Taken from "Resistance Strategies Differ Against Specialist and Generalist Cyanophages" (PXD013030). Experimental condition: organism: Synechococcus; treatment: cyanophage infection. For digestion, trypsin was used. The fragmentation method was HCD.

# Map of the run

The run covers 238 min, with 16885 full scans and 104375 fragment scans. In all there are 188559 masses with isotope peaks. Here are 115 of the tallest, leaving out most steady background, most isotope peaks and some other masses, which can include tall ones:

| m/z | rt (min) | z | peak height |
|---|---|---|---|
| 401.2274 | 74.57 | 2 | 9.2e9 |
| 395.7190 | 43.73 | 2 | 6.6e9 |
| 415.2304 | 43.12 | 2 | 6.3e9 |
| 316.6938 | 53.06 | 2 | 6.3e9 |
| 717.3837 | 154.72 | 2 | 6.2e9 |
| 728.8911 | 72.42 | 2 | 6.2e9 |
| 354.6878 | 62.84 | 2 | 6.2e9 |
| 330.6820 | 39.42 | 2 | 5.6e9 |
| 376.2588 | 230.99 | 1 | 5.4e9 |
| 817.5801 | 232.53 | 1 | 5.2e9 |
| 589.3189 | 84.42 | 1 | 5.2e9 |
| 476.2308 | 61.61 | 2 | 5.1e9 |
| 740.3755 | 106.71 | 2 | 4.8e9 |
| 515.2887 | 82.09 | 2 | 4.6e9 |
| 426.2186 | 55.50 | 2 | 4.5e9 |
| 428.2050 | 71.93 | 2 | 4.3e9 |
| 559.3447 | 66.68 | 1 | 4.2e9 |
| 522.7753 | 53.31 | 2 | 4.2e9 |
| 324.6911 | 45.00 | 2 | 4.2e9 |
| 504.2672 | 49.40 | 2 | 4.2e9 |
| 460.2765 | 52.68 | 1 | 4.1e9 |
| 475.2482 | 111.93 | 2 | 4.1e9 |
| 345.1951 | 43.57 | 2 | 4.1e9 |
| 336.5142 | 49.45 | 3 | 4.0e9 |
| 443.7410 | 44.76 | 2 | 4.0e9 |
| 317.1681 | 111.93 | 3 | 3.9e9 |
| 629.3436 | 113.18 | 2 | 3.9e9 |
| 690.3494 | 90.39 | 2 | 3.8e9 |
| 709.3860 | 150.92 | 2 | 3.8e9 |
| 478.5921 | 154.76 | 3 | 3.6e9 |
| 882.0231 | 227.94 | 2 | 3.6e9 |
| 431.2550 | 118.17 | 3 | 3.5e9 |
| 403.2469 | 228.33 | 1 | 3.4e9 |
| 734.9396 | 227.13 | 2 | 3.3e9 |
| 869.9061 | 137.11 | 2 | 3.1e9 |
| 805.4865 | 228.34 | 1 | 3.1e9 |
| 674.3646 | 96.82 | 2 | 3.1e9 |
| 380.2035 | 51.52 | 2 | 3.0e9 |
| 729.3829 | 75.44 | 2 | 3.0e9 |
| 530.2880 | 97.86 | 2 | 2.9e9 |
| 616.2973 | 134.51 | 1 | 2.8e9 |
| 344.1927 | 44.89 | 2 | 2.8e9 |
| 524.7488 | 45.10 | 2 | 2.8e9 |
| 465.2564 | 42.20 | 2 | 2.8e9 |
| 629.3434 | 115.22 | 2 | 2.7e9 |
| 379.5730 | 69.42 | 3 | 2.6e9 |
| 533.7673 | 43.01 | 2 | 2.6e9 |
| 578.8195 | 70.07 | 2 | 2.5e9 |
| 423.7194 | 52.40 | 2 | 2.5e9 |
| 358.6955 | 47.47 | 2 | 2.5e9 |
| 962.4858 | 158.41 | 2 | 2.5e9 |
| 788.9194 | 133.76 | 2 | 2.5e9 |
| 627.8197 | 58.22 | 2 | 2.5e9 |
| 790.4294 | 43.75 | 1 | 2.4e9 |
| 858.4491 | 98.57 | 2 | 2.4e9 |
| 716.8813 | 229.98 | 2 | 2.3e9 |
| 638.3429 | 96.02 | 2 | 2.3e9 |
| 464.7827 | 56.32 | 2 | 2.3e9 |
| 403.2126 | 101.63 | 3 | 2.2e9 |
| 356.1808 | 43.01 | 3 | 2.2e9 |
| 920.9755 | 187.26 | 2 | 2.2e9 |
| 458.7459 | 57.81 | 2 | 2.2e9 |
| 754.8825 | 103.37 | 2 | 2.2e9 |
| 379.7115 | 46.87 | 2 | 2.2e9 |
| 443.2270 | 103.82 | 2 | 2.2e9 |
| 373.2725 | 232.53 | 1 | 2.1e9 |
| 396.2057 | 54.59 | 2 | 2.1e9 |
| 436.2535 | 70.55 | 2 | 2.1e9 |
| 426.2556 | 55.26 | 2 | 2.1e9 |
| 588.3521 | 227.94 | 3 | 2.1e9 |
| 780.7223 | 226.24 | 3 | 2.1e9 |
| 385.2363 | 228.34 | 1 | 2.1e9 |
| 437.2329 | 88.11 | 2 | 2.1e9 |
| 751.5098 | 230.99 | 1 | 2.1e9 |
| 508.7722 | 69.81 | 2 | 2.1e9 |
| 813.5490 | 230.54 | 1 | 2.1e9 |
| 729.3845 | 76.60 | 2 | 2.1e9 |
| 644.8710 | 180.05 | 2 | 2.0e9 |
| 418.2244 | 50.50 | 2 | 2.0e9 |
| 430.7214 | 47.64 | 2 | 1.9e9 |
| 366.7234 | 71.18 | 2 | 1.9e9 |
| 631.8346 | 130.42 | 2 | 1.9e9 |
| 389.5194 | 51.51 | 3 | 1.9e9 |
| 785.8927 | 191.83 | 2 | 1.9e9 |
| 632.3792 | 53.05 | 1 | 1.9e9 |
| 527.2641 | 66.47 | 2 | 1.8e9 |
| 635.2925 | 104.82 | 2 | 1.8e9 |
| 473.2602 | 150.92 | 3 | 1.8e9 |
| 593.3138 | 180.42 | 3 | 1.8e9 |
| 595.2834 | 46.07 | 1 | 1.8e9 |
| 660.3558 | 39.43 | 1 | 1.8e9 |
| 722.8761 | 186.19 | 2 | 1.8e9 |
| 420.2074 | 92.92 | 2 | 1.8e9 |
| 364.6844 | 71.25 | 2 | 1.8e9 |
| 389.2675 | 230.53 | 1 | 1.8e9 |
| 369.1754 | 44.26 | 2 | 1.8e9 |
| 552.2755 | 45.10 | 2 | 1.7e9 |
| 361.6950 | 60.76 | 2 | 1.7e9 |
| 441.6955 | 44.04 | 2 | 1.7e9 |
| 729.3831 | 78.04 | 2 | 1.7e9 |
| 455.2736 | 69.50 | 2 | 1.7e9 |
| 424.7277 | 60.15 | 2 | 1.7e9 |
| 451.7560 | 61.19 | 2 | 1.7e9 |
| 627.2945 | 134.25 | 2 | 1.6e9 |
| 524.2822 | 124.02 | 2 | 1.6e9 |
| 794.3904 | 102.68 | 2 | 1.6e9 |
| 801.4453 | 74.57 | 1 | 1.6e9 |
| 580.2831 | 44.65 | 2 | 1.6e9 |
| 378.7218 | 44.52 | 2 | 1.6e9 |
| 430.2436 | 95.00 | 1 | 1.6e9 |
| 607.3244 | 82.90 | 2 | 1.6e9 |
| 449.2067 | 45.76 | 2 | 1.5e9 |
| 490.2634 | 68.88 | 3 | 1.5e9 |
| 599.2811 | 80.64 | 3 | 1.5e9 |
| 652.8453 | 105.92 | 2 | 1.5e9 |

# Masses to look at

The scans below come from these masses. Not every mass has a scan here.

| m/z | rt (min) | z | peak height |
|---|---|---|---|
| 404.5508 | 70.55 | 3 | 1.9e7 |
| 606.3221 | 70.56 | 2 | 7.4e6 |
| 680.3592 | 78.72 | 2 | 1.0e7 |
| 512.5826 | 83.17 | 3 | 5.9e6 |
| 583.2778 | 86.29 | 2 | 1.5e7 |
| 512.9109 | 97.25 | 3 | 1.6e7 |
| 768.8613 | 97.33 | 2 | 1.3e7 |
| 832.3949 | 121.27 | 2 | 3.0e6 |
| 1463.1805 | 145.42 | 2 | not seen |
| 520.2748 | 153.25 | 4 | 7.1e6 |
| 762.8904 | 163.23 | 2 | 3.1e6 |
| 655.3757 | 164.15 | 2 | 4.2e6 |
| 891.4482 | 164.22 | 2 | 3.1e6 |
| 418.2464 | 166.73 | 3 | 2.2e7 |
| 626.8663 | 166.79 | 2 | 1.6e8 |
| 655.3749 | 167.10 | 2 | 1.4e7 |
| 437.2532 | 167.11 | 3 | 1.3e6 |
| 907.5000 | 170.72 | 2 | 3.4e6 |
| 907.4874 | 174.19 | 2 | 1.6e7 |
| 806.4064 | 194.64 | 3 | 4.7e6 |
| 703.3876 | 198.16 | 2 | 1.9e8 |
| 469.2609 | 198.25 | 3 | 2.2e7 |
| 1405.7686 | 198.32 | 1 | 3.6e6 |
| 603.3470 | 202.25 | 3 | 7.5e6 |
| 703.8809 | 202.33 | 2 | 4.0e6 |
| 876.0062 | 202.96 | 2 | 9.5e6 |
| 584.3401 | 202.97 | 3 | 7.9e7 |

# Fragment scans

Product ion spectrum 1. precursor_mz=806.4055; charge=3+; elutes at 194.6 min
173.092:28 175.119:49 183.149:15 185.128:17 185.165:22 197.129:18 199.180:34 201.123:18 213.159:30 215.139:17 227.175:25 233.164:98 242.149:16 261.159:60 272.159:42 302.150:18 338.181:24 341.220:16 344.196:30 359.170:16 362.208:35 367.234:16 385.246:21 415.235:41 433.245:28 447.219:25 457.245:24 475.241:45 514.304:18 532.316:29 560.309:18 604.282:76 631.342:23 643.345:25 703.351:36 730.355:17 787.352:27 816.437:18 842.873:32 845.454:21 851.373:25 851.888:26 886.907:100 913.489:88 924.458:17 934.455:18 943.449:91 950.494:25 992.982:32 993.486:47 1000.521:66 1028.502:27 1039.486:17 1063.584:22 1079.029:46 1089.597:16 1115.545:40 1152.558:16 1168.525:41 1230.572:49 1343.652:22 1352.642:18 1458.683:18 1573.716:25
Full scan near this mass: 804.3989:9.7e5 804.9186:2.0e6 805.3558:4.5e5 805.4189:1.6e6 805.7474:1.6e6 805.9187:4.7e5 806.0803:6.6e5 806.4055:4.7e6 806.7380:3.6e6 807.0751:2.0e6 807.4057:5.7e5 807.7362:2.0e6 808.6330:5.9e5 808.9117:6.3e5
Leading candidate: LFTAVLAQDDLDDSPLVEHYR
Confidence in the match: 0.99
Other candidates: nothing close
Interpreted peaks: y15++ 886.907; a2 233.164; y16++ 943.449; y7 913.489; y4 604.282; y8 1000.521; b2 261.159; y1 175.119; y10 1230.572; y17++ iso1 993.486; y19++ 1079.029; y3 475.241; int TAV 272.159; b4-H2O 415.235; y9 1115.545; y5 703.351; b3 362.208; y17++ 992.982; y14-NH3++ 842.873; int VL 213.159; b3-H2O 344.196; b5 532.316; b4 433.245; int TA 173.092; y18++ 1028.502; y13++ 787.352; y13 1573.716; y7++ 457.245; y2 338.181; y11 1343.652; int VL-CO 185.165; int TAVL 385.246; y12 1458.683; y6 816.437; b5-H2O 514.304; int LA 185.128; y20++ 1152.558

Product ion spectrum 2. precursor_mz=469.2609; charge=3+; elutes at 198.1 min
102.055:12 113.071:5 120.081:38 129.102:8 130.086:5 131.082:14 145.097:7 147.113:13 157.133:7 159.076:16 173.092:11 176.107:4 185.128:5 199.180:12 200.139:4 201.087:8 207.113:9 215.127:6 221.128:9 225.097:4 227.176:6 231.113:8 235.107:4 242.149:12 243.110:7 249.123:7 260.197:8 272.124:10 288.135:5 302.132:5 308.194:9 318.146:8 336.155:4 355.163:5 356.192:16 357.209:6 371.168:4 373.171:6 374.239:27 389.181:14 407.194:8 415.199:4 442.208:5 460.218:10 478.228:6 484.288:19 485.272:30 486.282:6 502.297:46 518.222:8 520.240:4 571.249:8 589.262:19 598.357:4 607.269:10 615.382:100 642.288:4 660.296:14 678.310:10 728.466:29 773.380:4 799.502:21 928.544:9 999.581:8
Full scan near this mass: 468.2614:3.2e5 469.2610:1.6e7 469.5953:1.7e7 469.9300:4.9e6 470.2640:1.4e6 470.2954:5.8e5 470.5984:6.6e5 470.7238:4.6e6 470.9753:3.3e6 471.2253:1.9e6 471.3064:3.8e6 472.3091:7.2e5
Leading candidate: ASFTAEALLQNLK
Confidence in the match: 0.99
Other candidates: nothing close
Interpreted peaks: y5 615.382; y4 502.297; Imm-F 120.081; y4-NH3 485.272; y6 728.466; y3 374.239; y7 799.502; b6-H2O 589.262; y4-H2O 484.288; int LQN 356.192; b2 159.076; b4-H2O 389.181; b7-H2O 660.296; a2 131.082; y1 147.113; Imm-E 102.055; int LQ 242.149; int LL-CO 199.180; int TA 173.092; b6 607.269; b5-H2O 460.218; b7 678.310; int AEA 272.124; y8 928.544; int SF-CO 207.113; y5++ 308.194; int FT-CO 221.128; y2 260.197; y9 999.581; int AE 201.087; int FT-H2O 231.113; int SFT-H2O 318.146; y1-H2O 129.102; b4 407.194; int AL-CO 157.133; int FT 249.123; int QN 243.110; int TA-CO 145.097; int LL 227.176; int TAEA 373.171; b5 478.228; y3-NH3 357.209; int TAE 302.132; y1-NH3 130.086; b3-H2O 288.135; int AL 185.128; b8-H2O 773.380; y5-NH3 598.357; int SF 235.107; int SFT 336.155

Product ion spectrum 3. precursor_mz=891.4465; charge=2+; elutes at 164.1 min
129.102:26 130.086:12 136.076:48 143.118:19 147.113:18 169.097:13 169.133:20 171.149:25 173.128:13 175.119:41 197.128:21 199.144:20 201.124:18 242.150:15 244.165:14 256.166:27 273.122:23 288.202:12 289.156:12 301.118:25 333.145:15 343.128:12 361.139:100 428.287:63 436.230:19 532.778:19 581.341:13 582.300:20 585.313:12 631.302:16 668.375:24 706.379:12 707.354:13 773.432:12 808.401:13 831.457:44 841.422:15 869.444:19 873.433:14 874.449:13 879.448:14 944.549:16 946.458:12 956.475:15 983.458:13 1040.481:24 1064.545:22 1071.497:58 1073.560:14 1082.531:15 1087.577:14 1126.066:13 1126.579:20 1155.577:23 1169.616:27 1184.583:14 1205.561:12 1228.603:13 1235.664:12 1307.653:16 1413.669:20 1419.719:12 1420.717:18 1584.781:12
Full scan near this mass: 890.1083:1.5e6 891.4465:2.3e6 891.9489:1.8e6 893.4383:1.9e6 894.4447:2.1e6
Leading candidate: VVGLDNLN(deam)SYYDPALK
Confidence in the match: 0.99
Other candidates: nothing close
Interpreted peaks: y4 428.287; y9 1071.497; Imm-Y 136.076; b3 256.166; y1-H2O 129.102; a2 171.149; b2 199.144; y12 1413.669; y7 869.444; y1 147.113; y8 956.475; y10 1184.583; y1-NH3 130.086; y6 706.379

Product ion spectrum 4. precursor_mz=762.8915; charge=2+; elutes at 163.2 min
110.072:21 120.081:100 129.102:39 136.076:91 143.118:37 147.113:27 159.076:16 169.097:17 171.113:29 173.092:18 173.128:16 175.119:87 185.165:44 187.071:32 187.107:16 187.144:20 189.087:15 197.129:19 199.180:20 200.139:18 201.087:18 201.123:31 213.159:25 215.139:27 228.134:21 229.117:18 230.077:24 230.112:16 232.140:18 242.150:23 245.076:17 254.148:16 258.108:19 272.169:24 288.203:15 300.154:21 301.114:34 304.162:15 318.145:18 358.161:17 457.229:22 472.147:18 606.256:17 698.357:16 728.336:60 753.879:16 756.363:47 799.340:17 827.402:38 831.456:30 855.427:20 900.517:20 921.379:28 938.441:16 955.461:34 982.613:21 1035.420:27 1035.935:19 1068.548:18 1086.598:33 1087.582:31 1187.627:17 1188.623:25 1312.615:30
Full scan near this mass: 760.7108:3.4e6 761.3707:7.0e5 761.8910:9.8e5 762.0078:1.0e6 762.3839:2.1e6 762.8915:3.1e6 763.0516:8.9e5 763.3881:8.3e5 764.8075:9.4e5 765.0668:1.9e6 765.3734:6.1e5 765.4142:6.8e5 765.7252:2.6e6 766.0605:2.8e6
Leading candidate: VIDELQVGFAYDR
Confidence in the match: 0.99
Other candidates: nothing close
Interpreted peaks: Imm-F 120.081; Imm-Y 136.076; y1 175.119; y6 728.336; a2 185.165; y7 827.402; y8 955.461; y11 1312.615; b2 213.159; b4 457.229; y9 1068.548; int IDE 358.161; y8-NH3 938.441; prec-H2O++ 753.879; int VGF 304.162

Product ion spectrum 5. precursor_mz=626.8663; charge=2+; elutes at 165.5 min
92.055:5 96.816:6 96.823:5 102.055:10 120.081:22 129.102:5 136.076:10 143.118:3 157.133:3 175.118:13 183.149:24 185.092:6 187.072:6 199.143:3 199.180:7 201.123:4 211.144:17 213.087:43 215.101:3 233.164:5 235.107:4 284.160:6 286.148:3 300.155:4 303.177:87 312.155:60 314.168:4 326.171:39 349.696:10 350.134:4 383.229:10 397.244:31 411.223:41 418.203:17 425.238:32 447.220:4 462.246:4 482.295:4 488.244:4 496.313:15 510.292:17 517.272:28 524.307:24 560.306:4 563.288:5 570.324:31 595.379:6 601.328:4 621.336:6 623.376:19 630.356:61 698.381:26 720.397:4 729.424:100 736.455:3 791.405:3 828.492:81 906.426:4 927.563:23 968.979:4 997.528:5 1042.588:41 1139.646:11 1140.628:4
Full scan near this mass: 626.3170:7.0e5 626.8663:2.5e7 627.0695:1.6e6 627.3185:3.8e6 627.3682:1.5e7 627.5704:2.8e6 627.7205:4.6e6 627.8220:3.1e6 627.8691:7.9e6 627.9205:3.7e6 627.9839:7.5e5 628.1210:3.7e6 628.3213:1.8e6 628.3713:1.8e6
Leading candidate: LPDVVVLVDQR
Confidence in the match: 0.99
Other candidates: nothing close
Interpreted peaks: y6 729.424; y2 303.177; y7 828.492; y5 630.356; int PDV 312.155; int PD 213.087; int PDVV 411.223; y9 1042.588; b3 326.171; b4 425.238; y10++ 570.324; a4 397.244; y4 517.272; b5 524.307; a2 183.149; y8 927.563; b6 623.376; int PDVVV 510.292; b2 211.144; y3 418.203; a5 496.313; y1 175.118; y10 1139.646; int PD-CO 185.092; a6 595.379; int DVV 314.168; int DV 215.101; b7 736.455; int VV 199.143; y2-NH3 286.148

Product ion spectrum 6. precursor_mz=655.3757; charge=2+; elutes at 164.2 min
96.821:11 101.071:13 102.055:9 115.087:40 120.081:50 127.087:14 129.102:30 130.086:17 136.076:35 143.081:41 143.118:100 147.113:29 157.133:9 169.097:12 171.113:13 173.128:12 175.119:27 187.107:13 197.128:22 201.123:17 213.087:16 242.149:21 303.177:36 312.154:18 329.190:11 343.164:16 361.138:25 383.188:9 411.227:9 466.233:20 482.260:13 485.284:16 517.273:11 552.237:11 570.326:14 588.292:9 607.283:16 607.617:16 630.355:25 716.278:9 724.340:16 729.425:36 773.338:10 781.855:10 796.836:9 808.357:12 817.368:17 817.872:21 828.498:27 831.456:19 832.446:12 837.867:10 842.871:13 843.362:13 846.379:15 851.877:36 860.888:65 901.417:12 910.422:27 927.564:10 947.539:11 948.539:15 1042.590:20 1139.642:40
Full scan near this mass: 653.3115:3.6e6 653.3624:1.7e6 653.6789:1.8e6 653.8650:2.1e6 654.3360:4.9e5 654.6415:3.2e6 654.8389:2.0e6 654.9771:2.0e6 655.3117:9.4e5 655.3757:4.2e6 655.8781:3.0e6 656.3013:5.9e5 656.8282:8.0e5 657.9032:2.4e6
Against scan 5, the neutral mass is about 57.02 Da heavier. Recurring here: scan 5's y4, y5, y6, y7, y8, y9, y10 and y10++. Shifted by that mass: scan 5's b3 to 383.188, b4 to 482.260.
Leading candidate: (cam)-LPDVVVLVDQR
Confidence in the match: 0.90
Other candidates: nothing close
Interpreted peaks: a1 143.118; y10 1139.642; y6 729.425; y2 303.177; y1 175.119; y7 828.498; y5 630.355; y9 1042.590; int PDV 312.154; int VDQ 343.164; y10++ 570.326; b1 171.113; b4 482.260; Imm-Q 101.071; y4 517.273; y8 927.564; b3 383.188; int PDVV 411.227

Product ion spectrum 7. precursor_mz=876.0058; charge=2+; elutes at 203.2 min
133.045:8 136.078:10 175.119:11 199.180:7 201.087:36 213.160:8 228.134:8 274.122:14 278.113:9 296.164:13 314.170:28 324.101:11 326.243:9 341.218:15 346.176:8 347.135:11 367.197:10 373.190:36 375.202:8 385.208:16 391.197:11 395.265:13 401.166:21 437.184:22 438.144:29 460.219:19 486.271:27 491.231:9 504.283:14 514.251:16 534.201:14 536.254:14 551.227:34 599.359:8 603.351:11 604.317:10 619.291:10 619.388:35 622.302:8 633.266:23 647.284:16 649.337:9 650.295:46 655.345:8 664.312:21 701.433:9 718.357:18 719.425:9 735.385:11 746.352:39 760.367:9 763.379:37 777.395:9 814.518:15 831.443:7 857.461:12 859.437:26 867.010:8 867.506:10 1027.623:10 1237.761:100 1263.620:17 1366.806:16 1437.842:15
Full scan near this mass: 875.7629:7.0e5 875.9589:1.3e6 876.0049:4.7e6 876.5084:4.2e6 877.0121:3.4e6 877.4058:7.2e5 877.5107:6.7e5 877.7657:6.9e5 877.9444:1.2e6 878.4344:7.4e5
Leading candidate: EAIAEPLNVIVEAVKR
Confidence in the match: 0.99
Other candidates: nothing close
Interpreted peaks: y11 1237.761; b2 201.087; y11++ 619.388; b3 314.170; b4 385.208; b5 514.251; y12 1366.806; y7 814.518; y13 1437.842; b3-H2O 296.164; y1 175.119; y9 1027.623; b4-H2O 367.197; y13++ 719.425; y6 701.433

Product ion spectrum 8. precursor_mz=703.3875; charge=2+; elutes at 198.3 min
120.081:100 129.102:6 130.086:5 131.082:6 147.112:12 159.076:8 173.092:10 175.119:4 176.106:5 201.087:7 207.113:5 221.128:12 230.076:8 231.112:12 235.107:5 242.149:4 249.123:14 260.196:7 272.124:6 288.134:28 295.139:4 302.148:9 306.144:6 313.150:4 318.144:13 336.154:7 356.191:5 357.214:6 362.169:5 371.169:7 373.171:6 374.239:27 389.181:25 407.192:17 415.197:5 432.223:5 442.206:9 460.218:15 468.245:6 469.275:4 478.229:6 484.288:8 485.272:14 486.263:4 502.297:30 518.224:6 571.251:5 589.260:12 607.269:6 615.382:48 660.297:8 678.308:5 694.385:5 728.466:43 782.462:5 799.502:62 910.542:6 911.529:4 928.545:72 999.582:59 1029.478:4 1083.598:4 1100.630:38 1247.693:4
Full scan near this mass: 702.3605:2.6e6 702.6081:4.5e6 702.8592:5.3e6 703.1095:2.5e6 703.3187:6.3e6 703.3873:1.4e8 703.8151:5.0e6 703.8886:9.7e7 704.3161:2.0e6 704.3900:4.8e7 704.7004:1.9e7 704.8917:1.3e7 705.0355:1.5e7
The same neutral mass as scan 2, at another charge and at about the same time. Shared peaks include that scan's y2, y3, y4, y5, y6, y7, y8 and y9.
Leading candidate: ASFTAEALLQNLK
Confidence in the match: 0.99
Other candidates: nothing close
Interpreted peaks: Imm-F 120.081; y8 928.545; y7 799.502; y9 999.582; y5 615.382; y6 728.466; y10 1100.630; y4 502.297; b3-H2O 288.134; y3 374.239; b4-H2O 389.181; b4 407.192; b5-H2O 460.218; y4-NH3 485.272; int FT 249.123; int SFT-H2O 318.144; int FT-H2O 231.112; y1 147.112; int FT-CO 221.128; b6-H2O 589.260; int TA 173.092; b2 159.076; y4-H2O 484.288; b7-H2O 660.297; y2 260.196; int SFT 336.154; int AE 201.087; int AEA 272.124; y1-H2O 129.102; b5 478.229; y8-H2O 910.542; a2 131.082; b6 607.269; int TAEA 373.171; y3-NH3 357.214; b3 306.144; int SF 235.107; b7 678.308; int LQN 356.191; prec-H2O++ 694.385; y1-NH3 130.086; int SF-CO 207.113; y11 1247.693; int LLQN 469.275; y10-NH3 1083.598; int LQ 242.149

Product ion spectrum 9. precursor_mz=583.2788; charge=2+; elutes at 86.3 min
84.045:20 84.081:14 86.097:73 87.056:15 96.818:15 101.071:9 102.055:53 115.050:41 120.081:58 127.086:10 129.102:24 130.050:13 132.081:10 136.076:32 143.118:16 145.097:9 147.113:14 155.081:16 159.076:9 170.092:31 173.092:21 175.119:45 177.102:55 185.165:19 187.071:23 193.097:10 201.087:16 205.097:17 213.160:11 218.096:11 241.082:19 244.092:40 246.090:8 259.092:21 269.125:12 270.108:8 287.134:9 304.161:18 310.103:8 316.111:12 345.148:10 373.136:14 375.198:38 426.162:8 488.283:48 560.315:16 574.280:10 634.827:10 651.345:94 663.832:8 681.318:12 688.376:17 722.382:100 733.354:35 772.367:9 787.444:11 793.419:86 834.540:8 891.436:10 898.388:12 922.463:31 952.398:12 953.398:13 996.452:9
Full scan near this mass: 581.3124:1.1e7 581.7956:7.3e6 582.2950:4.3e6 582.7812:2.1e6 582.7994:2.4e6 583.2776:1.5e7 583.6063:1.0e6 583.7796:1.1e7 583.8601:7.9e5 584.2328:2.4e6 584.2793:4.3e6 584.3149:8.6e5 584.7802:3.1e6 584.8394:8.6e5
Leading candidate: GGEEAAYLAER
Confidence in the match: 0.99
Other candidates: nothing close
Interpreted peaks: y6 722.382; y5 651.345; y7 793.419; Imm-L/I 86.097; Imm-E 102.055; y4 488.283; y1 175.119; b2 115.050; b3 244.092; y3 375.198; Imm-Y 136.076; y8 922.463; int GE 187.071; int EA-CO 173.092; int EE 259.092; Imm-E-H2O 84.045; int EE-H2O 241.082; y2 304.161; int EA 201.087; a2 87.056; b4 373.136; int GEE 316.111; int GE-CO 159.076; y2-NH3 287.134; b5-H2O 426.162

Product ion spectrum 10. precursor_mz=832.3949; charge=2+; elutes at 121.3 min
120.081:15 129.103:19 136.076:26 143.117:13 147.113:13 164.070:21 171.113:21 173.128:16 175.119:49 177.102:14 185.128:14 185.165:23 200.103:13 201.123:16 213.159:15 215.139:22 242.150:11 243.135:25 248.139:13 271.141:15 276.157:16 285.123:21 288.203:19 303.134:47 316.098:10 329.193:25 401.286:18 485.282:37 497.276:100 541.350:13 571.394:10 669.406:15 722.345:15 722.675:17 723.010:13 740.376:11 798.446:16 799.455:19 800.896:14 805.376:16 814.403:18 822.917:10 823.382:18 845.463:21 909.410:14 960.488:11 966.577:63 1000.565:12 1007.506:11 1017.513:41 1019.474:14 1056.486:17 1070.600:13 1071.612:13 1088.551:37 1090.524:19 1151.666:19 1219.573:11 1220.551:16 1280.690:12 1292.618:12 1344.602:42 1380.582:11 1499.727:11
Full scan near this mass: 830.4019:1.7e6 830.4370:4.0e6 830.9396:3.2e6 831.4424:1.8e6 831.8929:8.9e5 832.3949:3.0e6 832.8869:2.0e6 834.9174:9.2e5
Leading candidate: LEEGM(ox)AGDNC(cam)GLLLR
Confidence in the match: 0.99
Other candidates: nothing close
Interpreted peaks: y1 175.119; y9 1017.513; y10 1088.551; b2 243.135; a2 215.139; y7 845.463; y2 288.203; y3 401.286; prec-H2O++ 823.382; y12 1292.618; y8 960.488; y5 571.394

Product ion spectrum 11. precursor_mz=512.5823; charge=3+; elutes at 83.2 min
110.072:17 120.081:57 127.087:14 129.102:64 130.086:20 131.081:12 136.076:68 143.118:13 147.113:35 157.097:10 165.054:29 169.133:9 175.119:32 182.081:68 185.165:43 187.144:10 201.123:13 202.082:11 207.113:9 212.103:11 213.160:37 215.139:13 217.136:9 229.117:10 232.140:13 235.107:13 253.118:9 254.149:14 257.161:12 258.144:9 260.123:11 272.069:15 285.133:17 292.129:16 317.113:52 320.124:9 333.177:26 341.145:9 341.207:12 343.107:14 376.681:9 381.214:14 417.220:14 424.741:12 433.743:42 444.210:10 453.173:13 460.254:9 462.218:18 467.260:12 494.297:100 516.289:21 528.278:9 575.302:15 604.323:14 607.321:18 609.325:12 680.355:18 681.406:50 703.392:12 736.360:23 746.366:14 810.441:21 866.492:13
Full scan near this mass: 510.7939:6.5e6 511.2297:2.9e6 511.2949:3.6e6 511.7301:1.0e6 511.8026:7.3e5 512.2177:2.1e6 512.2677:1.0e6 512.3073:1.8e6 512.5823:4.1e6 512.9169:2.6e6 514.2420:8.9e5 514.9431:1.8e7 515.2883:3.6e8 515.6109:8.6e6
Leading candidate: NGKVEFDGNLEGEK
Confidence in the match: 0.90
Other candidates: nothing close
Interpreted peaks: y1-H2O 129.102; Imm-F 120.081; y1 147.113; y3 333.177; y1-NH3 130.086; y4 462.218; y5 575.302; y7 746.366; y4-H2O 444.210; y2-H2O 258.144; b5 528.278

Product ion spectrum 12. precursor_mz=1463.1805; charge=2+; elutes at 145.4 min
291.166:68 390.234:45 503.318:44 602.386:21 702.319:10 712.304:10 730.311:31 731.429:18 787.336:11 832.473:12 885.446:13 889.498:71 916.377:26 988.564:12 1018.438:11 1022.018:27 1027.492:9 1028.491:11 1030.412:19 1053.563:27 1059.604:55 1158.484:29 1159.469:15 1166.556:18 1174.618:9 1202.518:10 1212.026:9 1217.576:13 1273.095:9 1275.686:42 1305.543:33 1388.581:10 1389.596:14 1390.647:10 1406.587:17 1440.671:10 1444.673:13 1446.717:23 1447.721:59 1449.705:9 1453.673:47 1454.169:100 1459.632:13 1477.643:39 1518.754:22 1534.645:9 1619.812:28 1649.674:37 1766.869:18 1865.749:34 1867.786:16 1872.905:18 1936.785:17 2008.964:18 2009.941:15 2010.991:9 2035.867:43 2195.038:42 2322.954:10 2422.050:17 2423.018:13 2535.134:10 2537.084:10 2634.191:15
Leading candidate: SFEQTHGENQFTAGDTDAVGTEVLVSGK with an M+1 precursor
Confidence in the match: 0.99
Other candidates: nothing close
Interpreted peaks: prec-NH3++ 1454.169; y9 889.498; y3 291.166; y15 1447.721; y11 1059.604; prec-H2O++ 1453.673; y4 390.234; y5 503.318; b19 2035.867; y13 1275.686; y22 2195.038; b13 1477.643; b15 1649.674; b17 1865.749; b11 1305.543; b6 730.311; b10 1158.484; y17 1619.812; b8 916.377; y16 1518.754; y6 602.386; b9 1030.412; y18 1766.869; y7 731.429; y23++ 1166.556; y20 2008.964; b12 1406.587; b18 1936.785; b23 2422.050; b25 2634.191; b12-H2O iso1 1389.596; b13-H2O 1459.632; y8 832.473; y10 988.564; b7 787.336; b19++ 1018.438; a6 702.319; b12-H2O 1388.581; b24 2535.134; b22 2322.954; b6-H2O 712.304; b23-H2O++ 1202.518; y12 1174.618; b14 1534.645

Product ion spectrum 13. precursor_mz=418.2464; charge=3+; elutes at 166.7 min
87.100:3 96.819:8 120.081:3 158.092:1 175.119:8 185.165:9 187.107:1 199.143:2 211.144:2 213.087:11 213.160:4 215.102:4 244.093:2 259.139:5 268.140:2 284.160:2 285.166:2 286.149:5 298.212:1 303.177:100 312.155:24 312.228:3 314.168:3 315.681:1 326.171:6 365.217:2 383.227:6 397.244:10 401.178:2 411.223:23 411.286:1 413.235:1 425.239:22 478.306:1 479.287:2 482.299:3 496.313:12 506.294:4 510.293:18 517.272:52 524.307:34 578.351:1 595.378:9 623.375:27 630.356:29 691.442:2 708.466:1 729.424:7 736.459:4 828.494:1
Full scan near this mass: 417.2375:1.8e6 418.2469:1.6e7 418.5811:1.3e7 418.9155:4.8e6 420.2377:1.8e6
The same neutral mass as scan 5, at another charge. Shared peaks include that scan's b6, b7, y1, y2, y4, y5, y6 and y7.
Leading candidate: LPDVVVLVDQR
Confidence in the match: 0.99
Other candidates: nothing close
Interpreted peaks: y2 303.177; y4 517.272; b5 524.307; y5 630.356; b6 623.375; int PDV 312.155; int PDVV 411.223; b4 425.239; int PDVVV 510.293; a5 496.313; int PD 213.087; a4 397.244; a6 595.378; int VL-CO 185.165; y1 175.119; y6 729.424; b3 326.171; y2-NH3 286.149; y4++ 259.139; int VL 213.160; b7 736.459; b5-H2O 506.294; int DV 215.102; int VVL 312.228; b2 211.144; y2-H2O 285.166; int VV 199.143; y6++ 365.217; y3-NH3 401.178; int DQ 244.093; y5++ 315.681; a7 708.466; y7 828.494; int DV-CO 187.107; int VVV 298.212; y1-NH3 158.092

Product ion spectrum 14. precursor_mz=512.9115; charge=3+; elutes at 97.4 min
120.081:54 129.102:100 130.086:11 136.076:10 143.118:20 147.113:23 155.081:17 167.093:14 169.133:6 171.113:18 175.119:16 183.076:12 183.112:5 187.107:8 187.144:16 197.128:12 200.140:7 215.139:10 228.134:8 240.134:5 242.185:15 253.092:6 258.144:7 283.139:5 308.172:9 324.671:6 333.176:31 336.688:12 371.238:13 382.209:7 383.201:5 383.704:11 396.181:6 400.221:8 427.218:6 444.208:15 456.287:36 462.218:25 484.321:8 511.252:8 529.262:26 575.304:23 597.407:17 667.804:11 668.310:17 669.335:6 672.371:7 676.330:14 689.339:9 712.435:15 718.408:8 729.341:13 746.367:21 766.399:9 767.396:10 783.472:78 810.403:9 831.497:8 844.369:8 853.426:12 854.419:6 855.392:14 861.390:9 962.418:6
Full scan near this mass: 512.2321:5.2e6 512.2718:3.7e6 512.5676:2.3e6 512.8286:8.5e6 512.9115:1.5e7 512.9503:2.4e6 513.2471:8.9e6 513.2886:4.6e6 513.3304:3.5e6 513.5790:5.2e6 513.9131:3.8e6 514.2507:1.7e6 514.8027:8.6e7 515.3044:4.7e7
Against scan 11, this peptide measures about 0.99 Da heavier. Recurring here: that scan's y1, y3, y4, y5 and y7. Shifted by that mass: that scan's b5 to 529.262.
Leading candidate: N(deam)GKVEFDGNLEGEK
Confidence in the match: 0.98
Other candidates: nothing close
Interpreted peaks: y1-H2O 129.102; Imm-F 120.081; y3 333.176; b5 529.262; y4 462.218; y1 147.113; y5 575.304; y7 746.367; y4-H2O 444.208; y3++ 167.093; b6 676.330; y7-NH3 729.341; y1-NH3 130.086; y8 861.390; y6 689.339; b4 400.221; y8-NH3 844.369; b5-H2O 511.252; y2-H2O 258.144; b4-H2O 382.209; b9 962.418; b7++ 396.181; b3-H2O 283.139

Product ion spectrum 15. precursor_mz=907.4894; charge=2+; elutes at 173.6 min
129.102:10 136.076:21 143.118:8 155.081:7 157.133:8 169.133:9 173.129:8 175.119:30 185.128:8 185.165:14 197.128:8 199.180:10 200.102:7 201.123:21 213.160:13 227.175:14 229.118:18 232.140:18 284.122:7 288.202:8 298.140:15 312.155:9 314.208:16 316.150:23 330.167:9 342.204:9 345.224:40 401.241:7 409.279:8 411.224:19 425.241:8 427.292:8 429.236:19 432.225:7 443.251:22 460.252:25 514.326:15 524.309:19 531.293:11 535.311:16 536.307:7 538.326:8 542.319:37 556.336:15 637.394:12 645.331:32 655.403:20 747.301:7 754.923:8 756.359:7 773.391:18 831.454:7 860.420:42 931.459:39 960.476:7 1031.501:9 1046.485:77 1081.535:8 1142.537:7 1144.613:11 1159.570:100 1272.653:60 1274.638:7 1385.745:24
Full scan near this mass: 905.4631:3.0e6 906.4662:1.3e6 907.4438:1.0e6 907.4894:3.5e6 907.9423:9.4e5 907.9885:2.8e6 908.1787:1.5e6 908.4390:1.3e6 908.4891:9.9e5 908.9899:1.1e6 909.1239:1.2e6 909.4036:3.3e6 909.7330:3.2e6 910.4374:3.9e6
Leading candidate: VESLLILDASQGQN(deam)GLR
Confidence in the match: 0.99
Other candidates: nothing close
Interpreted peaks: y11 1159.570; y10 1046.485; y12 1272.653; y8 860.420; y3 345.224; y9 931.459; b5 542.319; y6 645.331; y1 175.119; y4 460.252; y13 1385.745; b3 316.150; int ESLL 443.251; a2 201.123; b6 655.403; b4 429.236; b4-H2O 411.224; b5-H2O 524.309; y7 773.391; b2 229.118; int SLL 314.208; a5 514.326; b3-H2O 298.140; int LL 227.175; b6-H2O 637.394; int LL-CO 199.180; int ESL-H2O 312.155; int ESL 330.167; int ILD 342.204; y2 288.202; int SLLI 427.292; y11-NH3 1142.537; a4 401.241; y7-NH3 756.359

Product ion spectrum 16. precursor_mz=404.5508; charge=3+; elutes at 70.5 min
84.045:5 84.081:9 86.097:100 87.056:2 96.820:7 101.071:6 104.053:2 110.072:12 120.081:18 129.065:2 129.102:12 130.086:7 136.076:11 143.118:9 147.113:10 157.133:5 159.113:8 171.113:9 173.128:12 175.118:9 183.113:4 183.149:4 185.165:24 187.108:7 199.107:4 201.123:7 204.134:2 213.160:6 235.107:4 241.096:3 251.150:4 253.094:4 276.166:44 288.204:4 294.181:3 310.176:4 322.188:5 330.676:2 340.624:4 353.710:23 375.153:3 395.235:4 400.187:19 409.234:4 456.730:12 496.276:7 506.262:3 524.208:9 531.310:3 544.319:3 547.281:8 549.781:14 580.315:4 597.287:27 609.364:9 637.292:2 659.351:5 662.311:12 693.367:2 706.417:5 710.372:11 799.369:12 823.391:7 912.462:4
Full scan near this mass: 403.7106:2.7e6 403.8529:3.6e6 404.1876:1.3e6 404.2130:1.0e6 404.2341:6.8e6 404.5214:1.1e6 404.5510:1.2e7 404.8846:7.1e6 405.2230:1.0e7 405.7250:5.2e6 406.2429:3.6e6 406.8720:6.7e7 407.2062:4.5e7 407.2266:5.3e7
Leading candidate: ISVIHDGVDTR
Confidence in the match: 0.99
Other candidates: nothing close
Interpreted peaks: Imm-L/I 86.097; y2 276.166; int VI-CO 185.165; y7++ 400.187; y10++ 549.781; y7 799.369; a2 173.128; y6 662.311; Imm-H 110.072; y8++ 456.730; y1 175.118; y5 547.281; int SV-CO 159.113; b2 201.123; int SV 187.108; int VI 213.160; int HD 253.094; int IH 251.150; b2-H2O 183.113; y9++ 506.262

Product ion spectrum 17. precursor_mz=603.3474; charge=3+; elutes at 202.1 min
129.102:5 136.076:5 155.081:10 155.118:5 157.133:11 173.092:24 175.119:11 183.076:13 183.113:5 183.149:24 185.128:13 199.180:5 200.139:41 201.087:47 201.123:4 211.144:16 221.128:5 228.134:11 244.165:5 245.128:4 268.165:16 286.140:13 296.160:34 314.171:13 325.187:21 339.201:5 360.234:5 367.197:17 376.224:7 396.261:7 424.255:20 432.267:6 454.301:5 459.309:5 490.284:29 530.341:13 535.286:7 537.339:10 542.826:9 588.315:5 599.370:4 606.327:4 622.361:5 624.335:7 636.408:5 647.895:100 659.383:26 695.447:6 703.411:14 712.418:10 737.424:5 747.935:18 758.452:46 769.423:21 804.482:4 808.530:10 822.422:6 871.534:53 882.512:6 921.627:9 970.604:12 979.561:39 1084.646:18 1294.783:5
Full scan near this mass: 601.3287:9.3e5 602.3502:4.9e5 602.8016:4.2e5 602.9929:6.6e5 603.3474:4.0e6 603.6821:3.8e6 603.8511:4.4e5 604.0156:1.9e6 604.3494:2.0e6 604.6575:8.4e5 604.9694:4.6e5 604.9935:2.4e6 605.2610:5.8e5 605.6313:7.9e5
Compared with scan 7, the neutral mass is about 57.02 Da heavier. Recurring here: scan 7's b2, b3 and y1. Moved by the same mass, divided by the ion's charge: that scan's y6 to 758.452, y7 to 871.534, y9 to 1084.646, y11 to 1294.783, y11++ to 647.895.
Leading candidate: EAIAEPLNVIVEAVK(cam)R
Confidence in the match: 0.90
Other candidates: nothing close
Interpreted peaks: y11++ 647.895; y7 871.534; b2 201.087; y6 758.452; int LN-CO 200.139; b3-H2O 296.160; y5 659.383; a2 173.092; int PL-CO 183.149; int PLN 325.187; int PLNV 424.255; y13++ 747.935; y9 1084.646; b4-H2O 367.197; int PL 211.144; y12-H2O++ 703.411; y4 530.341; b2-H2O 183.076; int AI 185.128; b3 314.171; y8 970.604; int AI-CO 157.133; y1 175.119; int LN 228.134; y12++ 712.418; int PLNVI 537.339; y9++ 542.826; y11 1294.783; y2 360.234; int PLNVIV 636.408; y14++ 804.482; y10++ 599.370

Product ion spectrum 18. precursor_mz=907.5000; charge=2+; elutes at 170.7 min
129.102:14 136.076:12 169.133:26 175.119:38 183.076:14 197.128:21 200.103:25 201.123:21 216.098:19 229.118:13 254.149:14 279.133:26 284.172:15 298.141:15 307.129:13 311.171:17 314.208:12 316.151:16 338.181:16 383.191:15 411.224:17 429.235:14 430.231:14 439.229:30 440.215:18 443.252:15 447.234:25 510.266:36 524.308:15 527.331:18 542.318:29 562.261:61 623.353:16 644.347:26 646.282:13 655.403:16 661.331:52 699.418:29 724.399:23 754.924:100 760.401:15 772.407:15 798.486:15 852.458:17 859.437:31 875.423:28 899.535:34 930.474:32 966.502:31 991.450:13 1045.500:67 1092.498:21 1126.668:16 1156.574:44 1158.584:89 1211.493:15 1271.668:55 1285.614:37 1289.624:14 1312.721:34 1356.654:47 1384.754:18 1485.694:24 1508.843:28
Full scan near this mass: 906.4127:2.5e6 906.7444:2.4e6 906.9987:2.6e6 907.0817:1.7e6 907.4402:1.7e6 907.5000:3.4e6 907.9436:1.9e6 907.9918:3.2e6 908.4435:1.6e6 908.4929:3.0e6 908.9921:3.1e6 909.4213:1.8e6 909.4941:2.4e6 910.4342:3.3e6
Leading candidate: VESLLILDASQGQNGLR with an M+1 precursor
Confidence in the match: 0.99
Other candidates: nothing close
Interpreted peaks: y11 1158.584; y10 1045.500; y12 1271.668; y1 175.119; y9 930.474; y8 859.437; b5 542.318; y6 644.347; a2 201.123; y13 1384.754; b4-H2O 411.224; b6 655.403; b3 316.151; int ESLL 443.252; y7 772.407; b5-H2O 524.308; b3-H2O 298.141; b4 429.235; b2 229.118; int SLL 314.208

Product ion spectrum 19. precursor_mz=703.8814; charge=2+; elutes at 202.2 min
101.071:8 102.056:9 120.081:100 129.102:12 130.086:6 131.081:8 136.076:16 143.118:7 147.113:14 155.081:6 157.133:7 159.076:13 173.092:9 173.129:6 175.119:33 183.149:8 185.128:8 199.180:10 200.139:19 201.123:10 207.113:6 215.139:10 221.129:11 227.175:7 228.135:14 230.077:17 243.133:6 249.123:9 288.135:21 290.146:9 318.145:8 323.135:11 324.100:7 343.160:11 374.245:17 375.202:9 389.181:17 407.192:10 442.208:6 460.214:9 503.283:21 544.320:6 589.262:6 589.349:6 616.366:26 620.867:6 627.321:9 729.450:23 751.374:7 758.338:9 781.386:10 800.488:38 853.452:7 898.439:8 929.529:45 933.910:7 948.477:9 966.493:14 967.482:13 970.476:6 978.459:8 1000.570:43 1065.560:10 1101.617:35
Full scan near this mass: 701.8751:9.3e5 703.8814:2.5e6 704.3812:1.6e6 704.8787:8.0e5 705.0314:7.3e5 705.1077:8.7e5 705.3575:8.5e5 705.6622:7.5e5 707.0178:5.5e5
Against scan 2, this peptide measures about 0.99 Da heavier. Recurring here: that scan's b2, b4 and y1. Shifted by that mass: that scan's y4 to 503.283, y5 to 616.366, y6 to 729.450, y7 to 800.488, y8 to 929.529.
Leading candidate: ASFTAEALLQ(deam)NLK
Confidence in the match: 0.90
Other candidates: ASFTAEALLQN(deam)LK, probability 0.05
The peaks do not settle the modification site.
Interpreted peaks (first sequence): Imm-F 120.081; y8 929.529; y9 1000.570; y7 800.488; y10 1101.617; y5 616.366; y6 729.450; y4 503.283; b3-H2O 288.135; int NL-CO 200.139; b4-H2O 389.181; int NL 228.135; y1 147.113; b2 159.076; y1-H2O 129.102; int FT-CO 221.129; int LL-CO 199.180; int LQ(deam)-CO 215.139; b4 407.192; int FT 249.123; int TA 173.092; Imm-E 102.056; b5-H2O 460.214; int AL 185.128; a2 131.081; int LL 227.175; int AL-CO 157.133; y1-NH3 130.086; int TA-H2O 155.081; b6-H2O 589.262; int LQ(deam) 243.133

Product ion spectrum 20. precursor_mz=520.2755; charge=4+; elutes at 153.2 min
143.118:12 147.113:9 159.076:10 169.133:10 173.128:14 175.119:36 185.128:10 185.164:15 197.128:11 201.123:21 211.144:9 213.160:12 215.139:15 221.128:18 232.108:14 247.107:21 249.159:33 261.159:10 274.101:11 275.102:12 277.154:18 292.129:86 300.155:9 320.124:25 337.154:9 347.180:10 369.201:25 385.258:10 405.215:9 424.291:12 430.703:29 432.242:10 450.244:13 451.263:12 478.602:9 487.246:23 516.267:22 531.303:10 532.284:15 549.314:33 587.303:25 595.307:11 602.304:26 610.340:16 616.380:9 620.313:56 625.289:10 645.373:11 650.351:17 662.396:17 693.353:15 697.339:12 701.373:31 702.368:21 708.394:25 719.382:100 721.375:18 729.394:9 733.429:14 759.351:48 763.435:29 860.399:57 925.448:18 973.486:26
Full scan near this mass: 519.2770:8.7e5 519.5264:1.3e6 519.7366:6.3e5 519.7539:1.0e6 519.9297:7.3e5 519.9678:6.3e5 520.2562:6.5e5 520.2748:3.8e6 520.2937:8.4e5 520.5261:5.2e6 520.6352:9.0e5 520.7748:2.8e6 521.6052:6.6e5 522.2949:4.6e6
Leading candidate: QAHLVLADGTVLTGDAFGHR
Confidence in the match: 0.99
Other candidates: nothing close
Interpreted peaks: y8 860.399; y7 759.351; y1 175.119; b5 549.314; y8++ 430.703; y9 973.486; y3 369.201; y5 587.303; y9++ 487.246; y4 516.267; b6 662.396; b5-NH3 532.284; b7 733.429; b4 450.244; int DGT 274.101; b6-NH3 645.373; b5-H2O 531.303; int LAD 300.155

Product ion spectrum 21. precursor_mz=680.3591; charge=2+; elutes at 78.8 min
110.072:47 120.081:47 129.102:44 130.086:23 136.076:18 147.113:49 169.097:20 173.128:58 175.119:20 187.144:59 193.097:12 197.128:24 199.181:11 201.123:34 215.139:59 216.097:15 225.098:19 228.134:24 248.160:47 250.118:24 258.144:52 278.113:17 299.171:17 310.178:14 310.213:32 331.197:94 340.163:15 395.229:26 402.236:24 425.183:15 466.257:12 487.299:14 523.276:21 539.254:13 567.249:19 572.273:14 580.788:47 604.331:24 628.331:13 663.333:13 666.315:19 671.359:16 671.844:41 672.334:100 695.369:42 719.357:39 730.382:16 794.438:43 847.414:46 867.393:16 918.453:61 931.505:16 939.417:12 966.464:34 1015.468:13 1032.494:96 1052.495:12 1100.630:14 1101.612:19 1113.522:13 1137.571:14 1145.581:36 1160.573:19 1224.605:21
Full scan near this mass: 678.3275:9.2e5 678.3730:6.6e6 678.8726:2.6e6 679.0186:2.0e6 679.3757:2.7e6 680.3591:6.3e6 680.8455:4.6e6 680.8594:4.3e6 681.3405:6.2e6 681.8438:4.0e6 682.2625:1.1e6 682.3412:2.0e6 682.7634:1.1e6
Leading candidate: LTINAQDTTAPSK
Confidence in the match: 0.99
Other candidates: nothing close
Interpreted peaks: y10 1032.494; y3 331.197; y9 918.453; a2 187.144; b2 215.139; y1 147.113; y8 847.414; y1-H2O 129.102; prec-NH3++ 671.844; y7 719.357; y11 1145.581; b3-H2O 310.213; y6 604.331; b2-H2O 197.128; y4 402.236; y1-NH3 130.086; int INA 299.171; prec-H2O++ 671.359; y10-NH3 1015.468

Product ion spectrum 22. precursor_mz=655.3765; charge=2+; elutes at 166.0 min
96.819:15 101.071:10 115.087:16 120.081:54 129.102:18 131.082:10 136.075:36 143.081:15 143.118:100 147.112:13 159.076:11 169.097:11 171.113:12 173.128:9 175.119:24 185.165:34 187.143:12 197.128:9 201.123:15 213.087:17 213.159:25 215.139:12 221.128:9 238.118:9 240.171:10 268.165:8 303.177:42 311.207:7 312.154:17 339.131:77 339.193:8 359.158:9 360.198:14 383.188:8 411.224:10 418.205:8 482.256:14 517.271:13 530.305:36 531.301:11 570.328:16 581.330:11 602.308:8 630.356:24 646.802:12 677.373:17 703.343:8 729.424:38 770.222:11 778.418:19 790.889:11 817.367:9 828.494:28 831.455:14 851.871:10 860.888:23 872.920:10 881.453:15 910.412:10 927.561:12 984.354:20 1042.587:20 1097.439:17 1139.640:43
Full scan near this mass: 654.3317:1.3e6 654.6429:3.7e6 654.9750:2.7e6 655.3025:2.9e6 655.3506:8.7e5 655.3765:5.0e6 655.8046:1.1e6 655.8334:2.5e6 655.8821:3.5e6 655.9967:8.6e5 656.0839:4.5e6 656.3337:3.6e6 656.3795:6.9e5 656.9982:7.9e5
Same precursor as scan 6, but 2 min later. Recurring here: that scan's y4, y5, y6, y7, y8, y9, y10 and y10++.
Leading candidate: (cam)-LPDVVVLVDQR
Confidence in the match: 0.90
Other candidates: nothing close
Interpreted peaks: a1 143.118; y10 1139.640; y2 303.177; y6 729.424; y7 828.494; y5 630.356; y1 175.119; y9 1042.587; int PDV 312.154; y10++ 570.328; b4 482.256; y4 517.271; b1 171.113; y8 927.561; b5 581.330; int PDVV 411.224; Imm-Q 101.071; a2 240.171; y3 418.205; b2 268.165; b3 383.188

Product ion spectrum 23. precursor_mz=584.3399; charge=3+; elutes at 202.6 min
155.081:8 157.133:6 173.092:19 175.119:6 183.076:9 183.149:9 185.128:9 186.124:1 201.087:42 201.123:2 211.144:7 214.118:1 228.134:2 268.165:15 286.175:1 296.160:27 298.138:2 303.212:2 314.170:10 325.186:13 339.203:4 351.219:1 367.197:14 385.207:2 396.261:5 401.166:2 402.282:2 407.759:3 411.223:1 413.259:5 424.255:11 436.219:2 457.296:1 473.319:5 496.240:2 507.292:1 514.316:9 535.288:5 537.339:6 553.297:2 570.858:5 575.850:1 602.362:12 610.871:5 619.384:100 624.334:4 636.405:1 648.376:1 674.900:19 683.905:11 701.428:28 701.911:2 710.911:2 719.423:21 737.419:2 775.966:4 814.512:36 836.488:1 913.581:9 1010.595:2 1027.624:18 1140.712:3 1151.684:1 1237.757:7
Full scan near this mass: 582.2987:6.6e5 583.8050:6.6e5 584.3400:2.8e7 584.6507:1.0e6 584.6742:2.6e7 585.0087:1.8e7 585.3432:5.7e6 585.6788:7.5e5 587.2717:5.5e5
The same neutral mass as scan 7, at another charge. Shared peaks include scan 7's b4, y1, y6, y7, y9, y11, y11++ and y13++.
Leading candidate: EAIAEPLNVIVEAVKR
Confidence in the match: 0.99
Other candidates: nothing close
Interpreted peaks: y11++ 619.384; b2 201.087; y7 814.512; y6 701.428; b3-H2O 296.160; y13++ 719.423; a2 173.092; y12-H2O++ 674.900; y9 1027.624; b4-H2O 367.197; int PLN 325.186; y5 602.362; int PLNV 424.255; y12++ 683.905; b3 314.170; y8 913.581; b2-H2O 183.076; int PL-CO 183.149; y9++ 514.316; int AI 185.128; int PL 211.144; y11 1237.757; y1 175.119; int PLNVI 537.339; int AI-CO 157.133; y4 473.319; y11-NH3++ 610.871; y10++ 570.858; y14++ 775.966; y10 1140.712; y7++ 407.759; int AEP 298.138; b4 385.207; y2 303.212; y3 402.282; int LN 228.134; y13-NH3++ 710.911; b5-H2O 496.240; y9-NH3 1010.595; int PLNVIV 636.405; int NV-CO 186.124; a3 286.175; int NV 214.118; y6++ 351.219; int IAEP 411.223; y8++ 457.296

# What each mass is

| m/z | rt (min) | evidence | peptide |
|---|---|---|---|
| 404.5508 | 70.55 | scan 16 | ISVIHDGVDTR |
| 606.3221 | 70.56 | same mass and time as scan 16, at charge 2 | ISVIHDGVDTR |
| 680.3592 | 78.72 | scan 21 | LTINAQDTTAPSK |
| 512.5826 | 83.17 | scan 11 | NGKVEFDGNLEGEK |
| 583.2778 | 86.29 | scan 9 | GGEEAAYLAER |
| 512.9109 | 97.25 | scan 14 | N(deam)GKVEFDGNLEGEK |
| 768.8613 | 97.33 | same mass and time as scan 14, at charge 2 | N(deam)GKVEFDGNLEGEK |
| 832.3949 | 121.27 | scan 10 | LEEGM(ox)AGDNC(cam)GLLLR |
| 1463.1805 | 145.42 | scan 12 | SFEQTHGENQFTAGDTDAVGTEVLVSGK with an M+1 precursor |
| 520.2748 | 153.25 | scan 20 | QAHLVLADGTVLTGDAFGHR |
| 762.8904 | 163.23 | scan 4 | VIDELQVGFAYDR |
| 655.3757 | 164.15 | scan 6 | (cam)-LPDVVVLVDQR |
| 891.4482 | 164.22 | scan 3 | VVGLDNLN(deam)SYYDPALK |
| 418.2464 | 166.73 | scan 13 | LPDVVVLVDQR |
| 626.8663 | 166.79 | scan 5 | LPDVVVLVDQR |
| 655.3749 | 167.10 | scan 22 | (cam)-LPDVVVLVDQR |
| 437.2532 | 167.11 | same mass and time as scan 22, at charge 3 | (cam)-LPDVVVLVDQR |
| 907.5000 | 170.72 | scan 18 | VESLLILDASQGQNGLR with an M+1 precursor |
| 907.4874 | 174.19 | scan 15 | VESLLILDASQGQN(deam)GLR |
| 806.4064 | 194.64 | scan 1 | LFTAVLAQDDLDDSPLVEHYR |
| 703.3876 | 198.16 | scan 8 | ASFTAEALLQNLK |
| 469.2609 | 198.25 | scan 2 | ASFTAEALLQNLK |
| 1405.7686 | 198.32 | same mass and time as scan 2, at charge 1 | ASFTAEALLQNLK |
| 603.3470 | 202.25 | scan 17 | EAIAEPLNVIVEAVK(cam)R |
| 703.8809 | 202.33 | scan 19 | ASFTAEALLQ(deam)NLK (site uncertain) |
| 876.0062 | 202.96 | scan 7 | EAIAEPLNVIVEAVKR |
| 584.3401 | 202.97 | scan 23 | EAIAEPLNVIVEAVKR |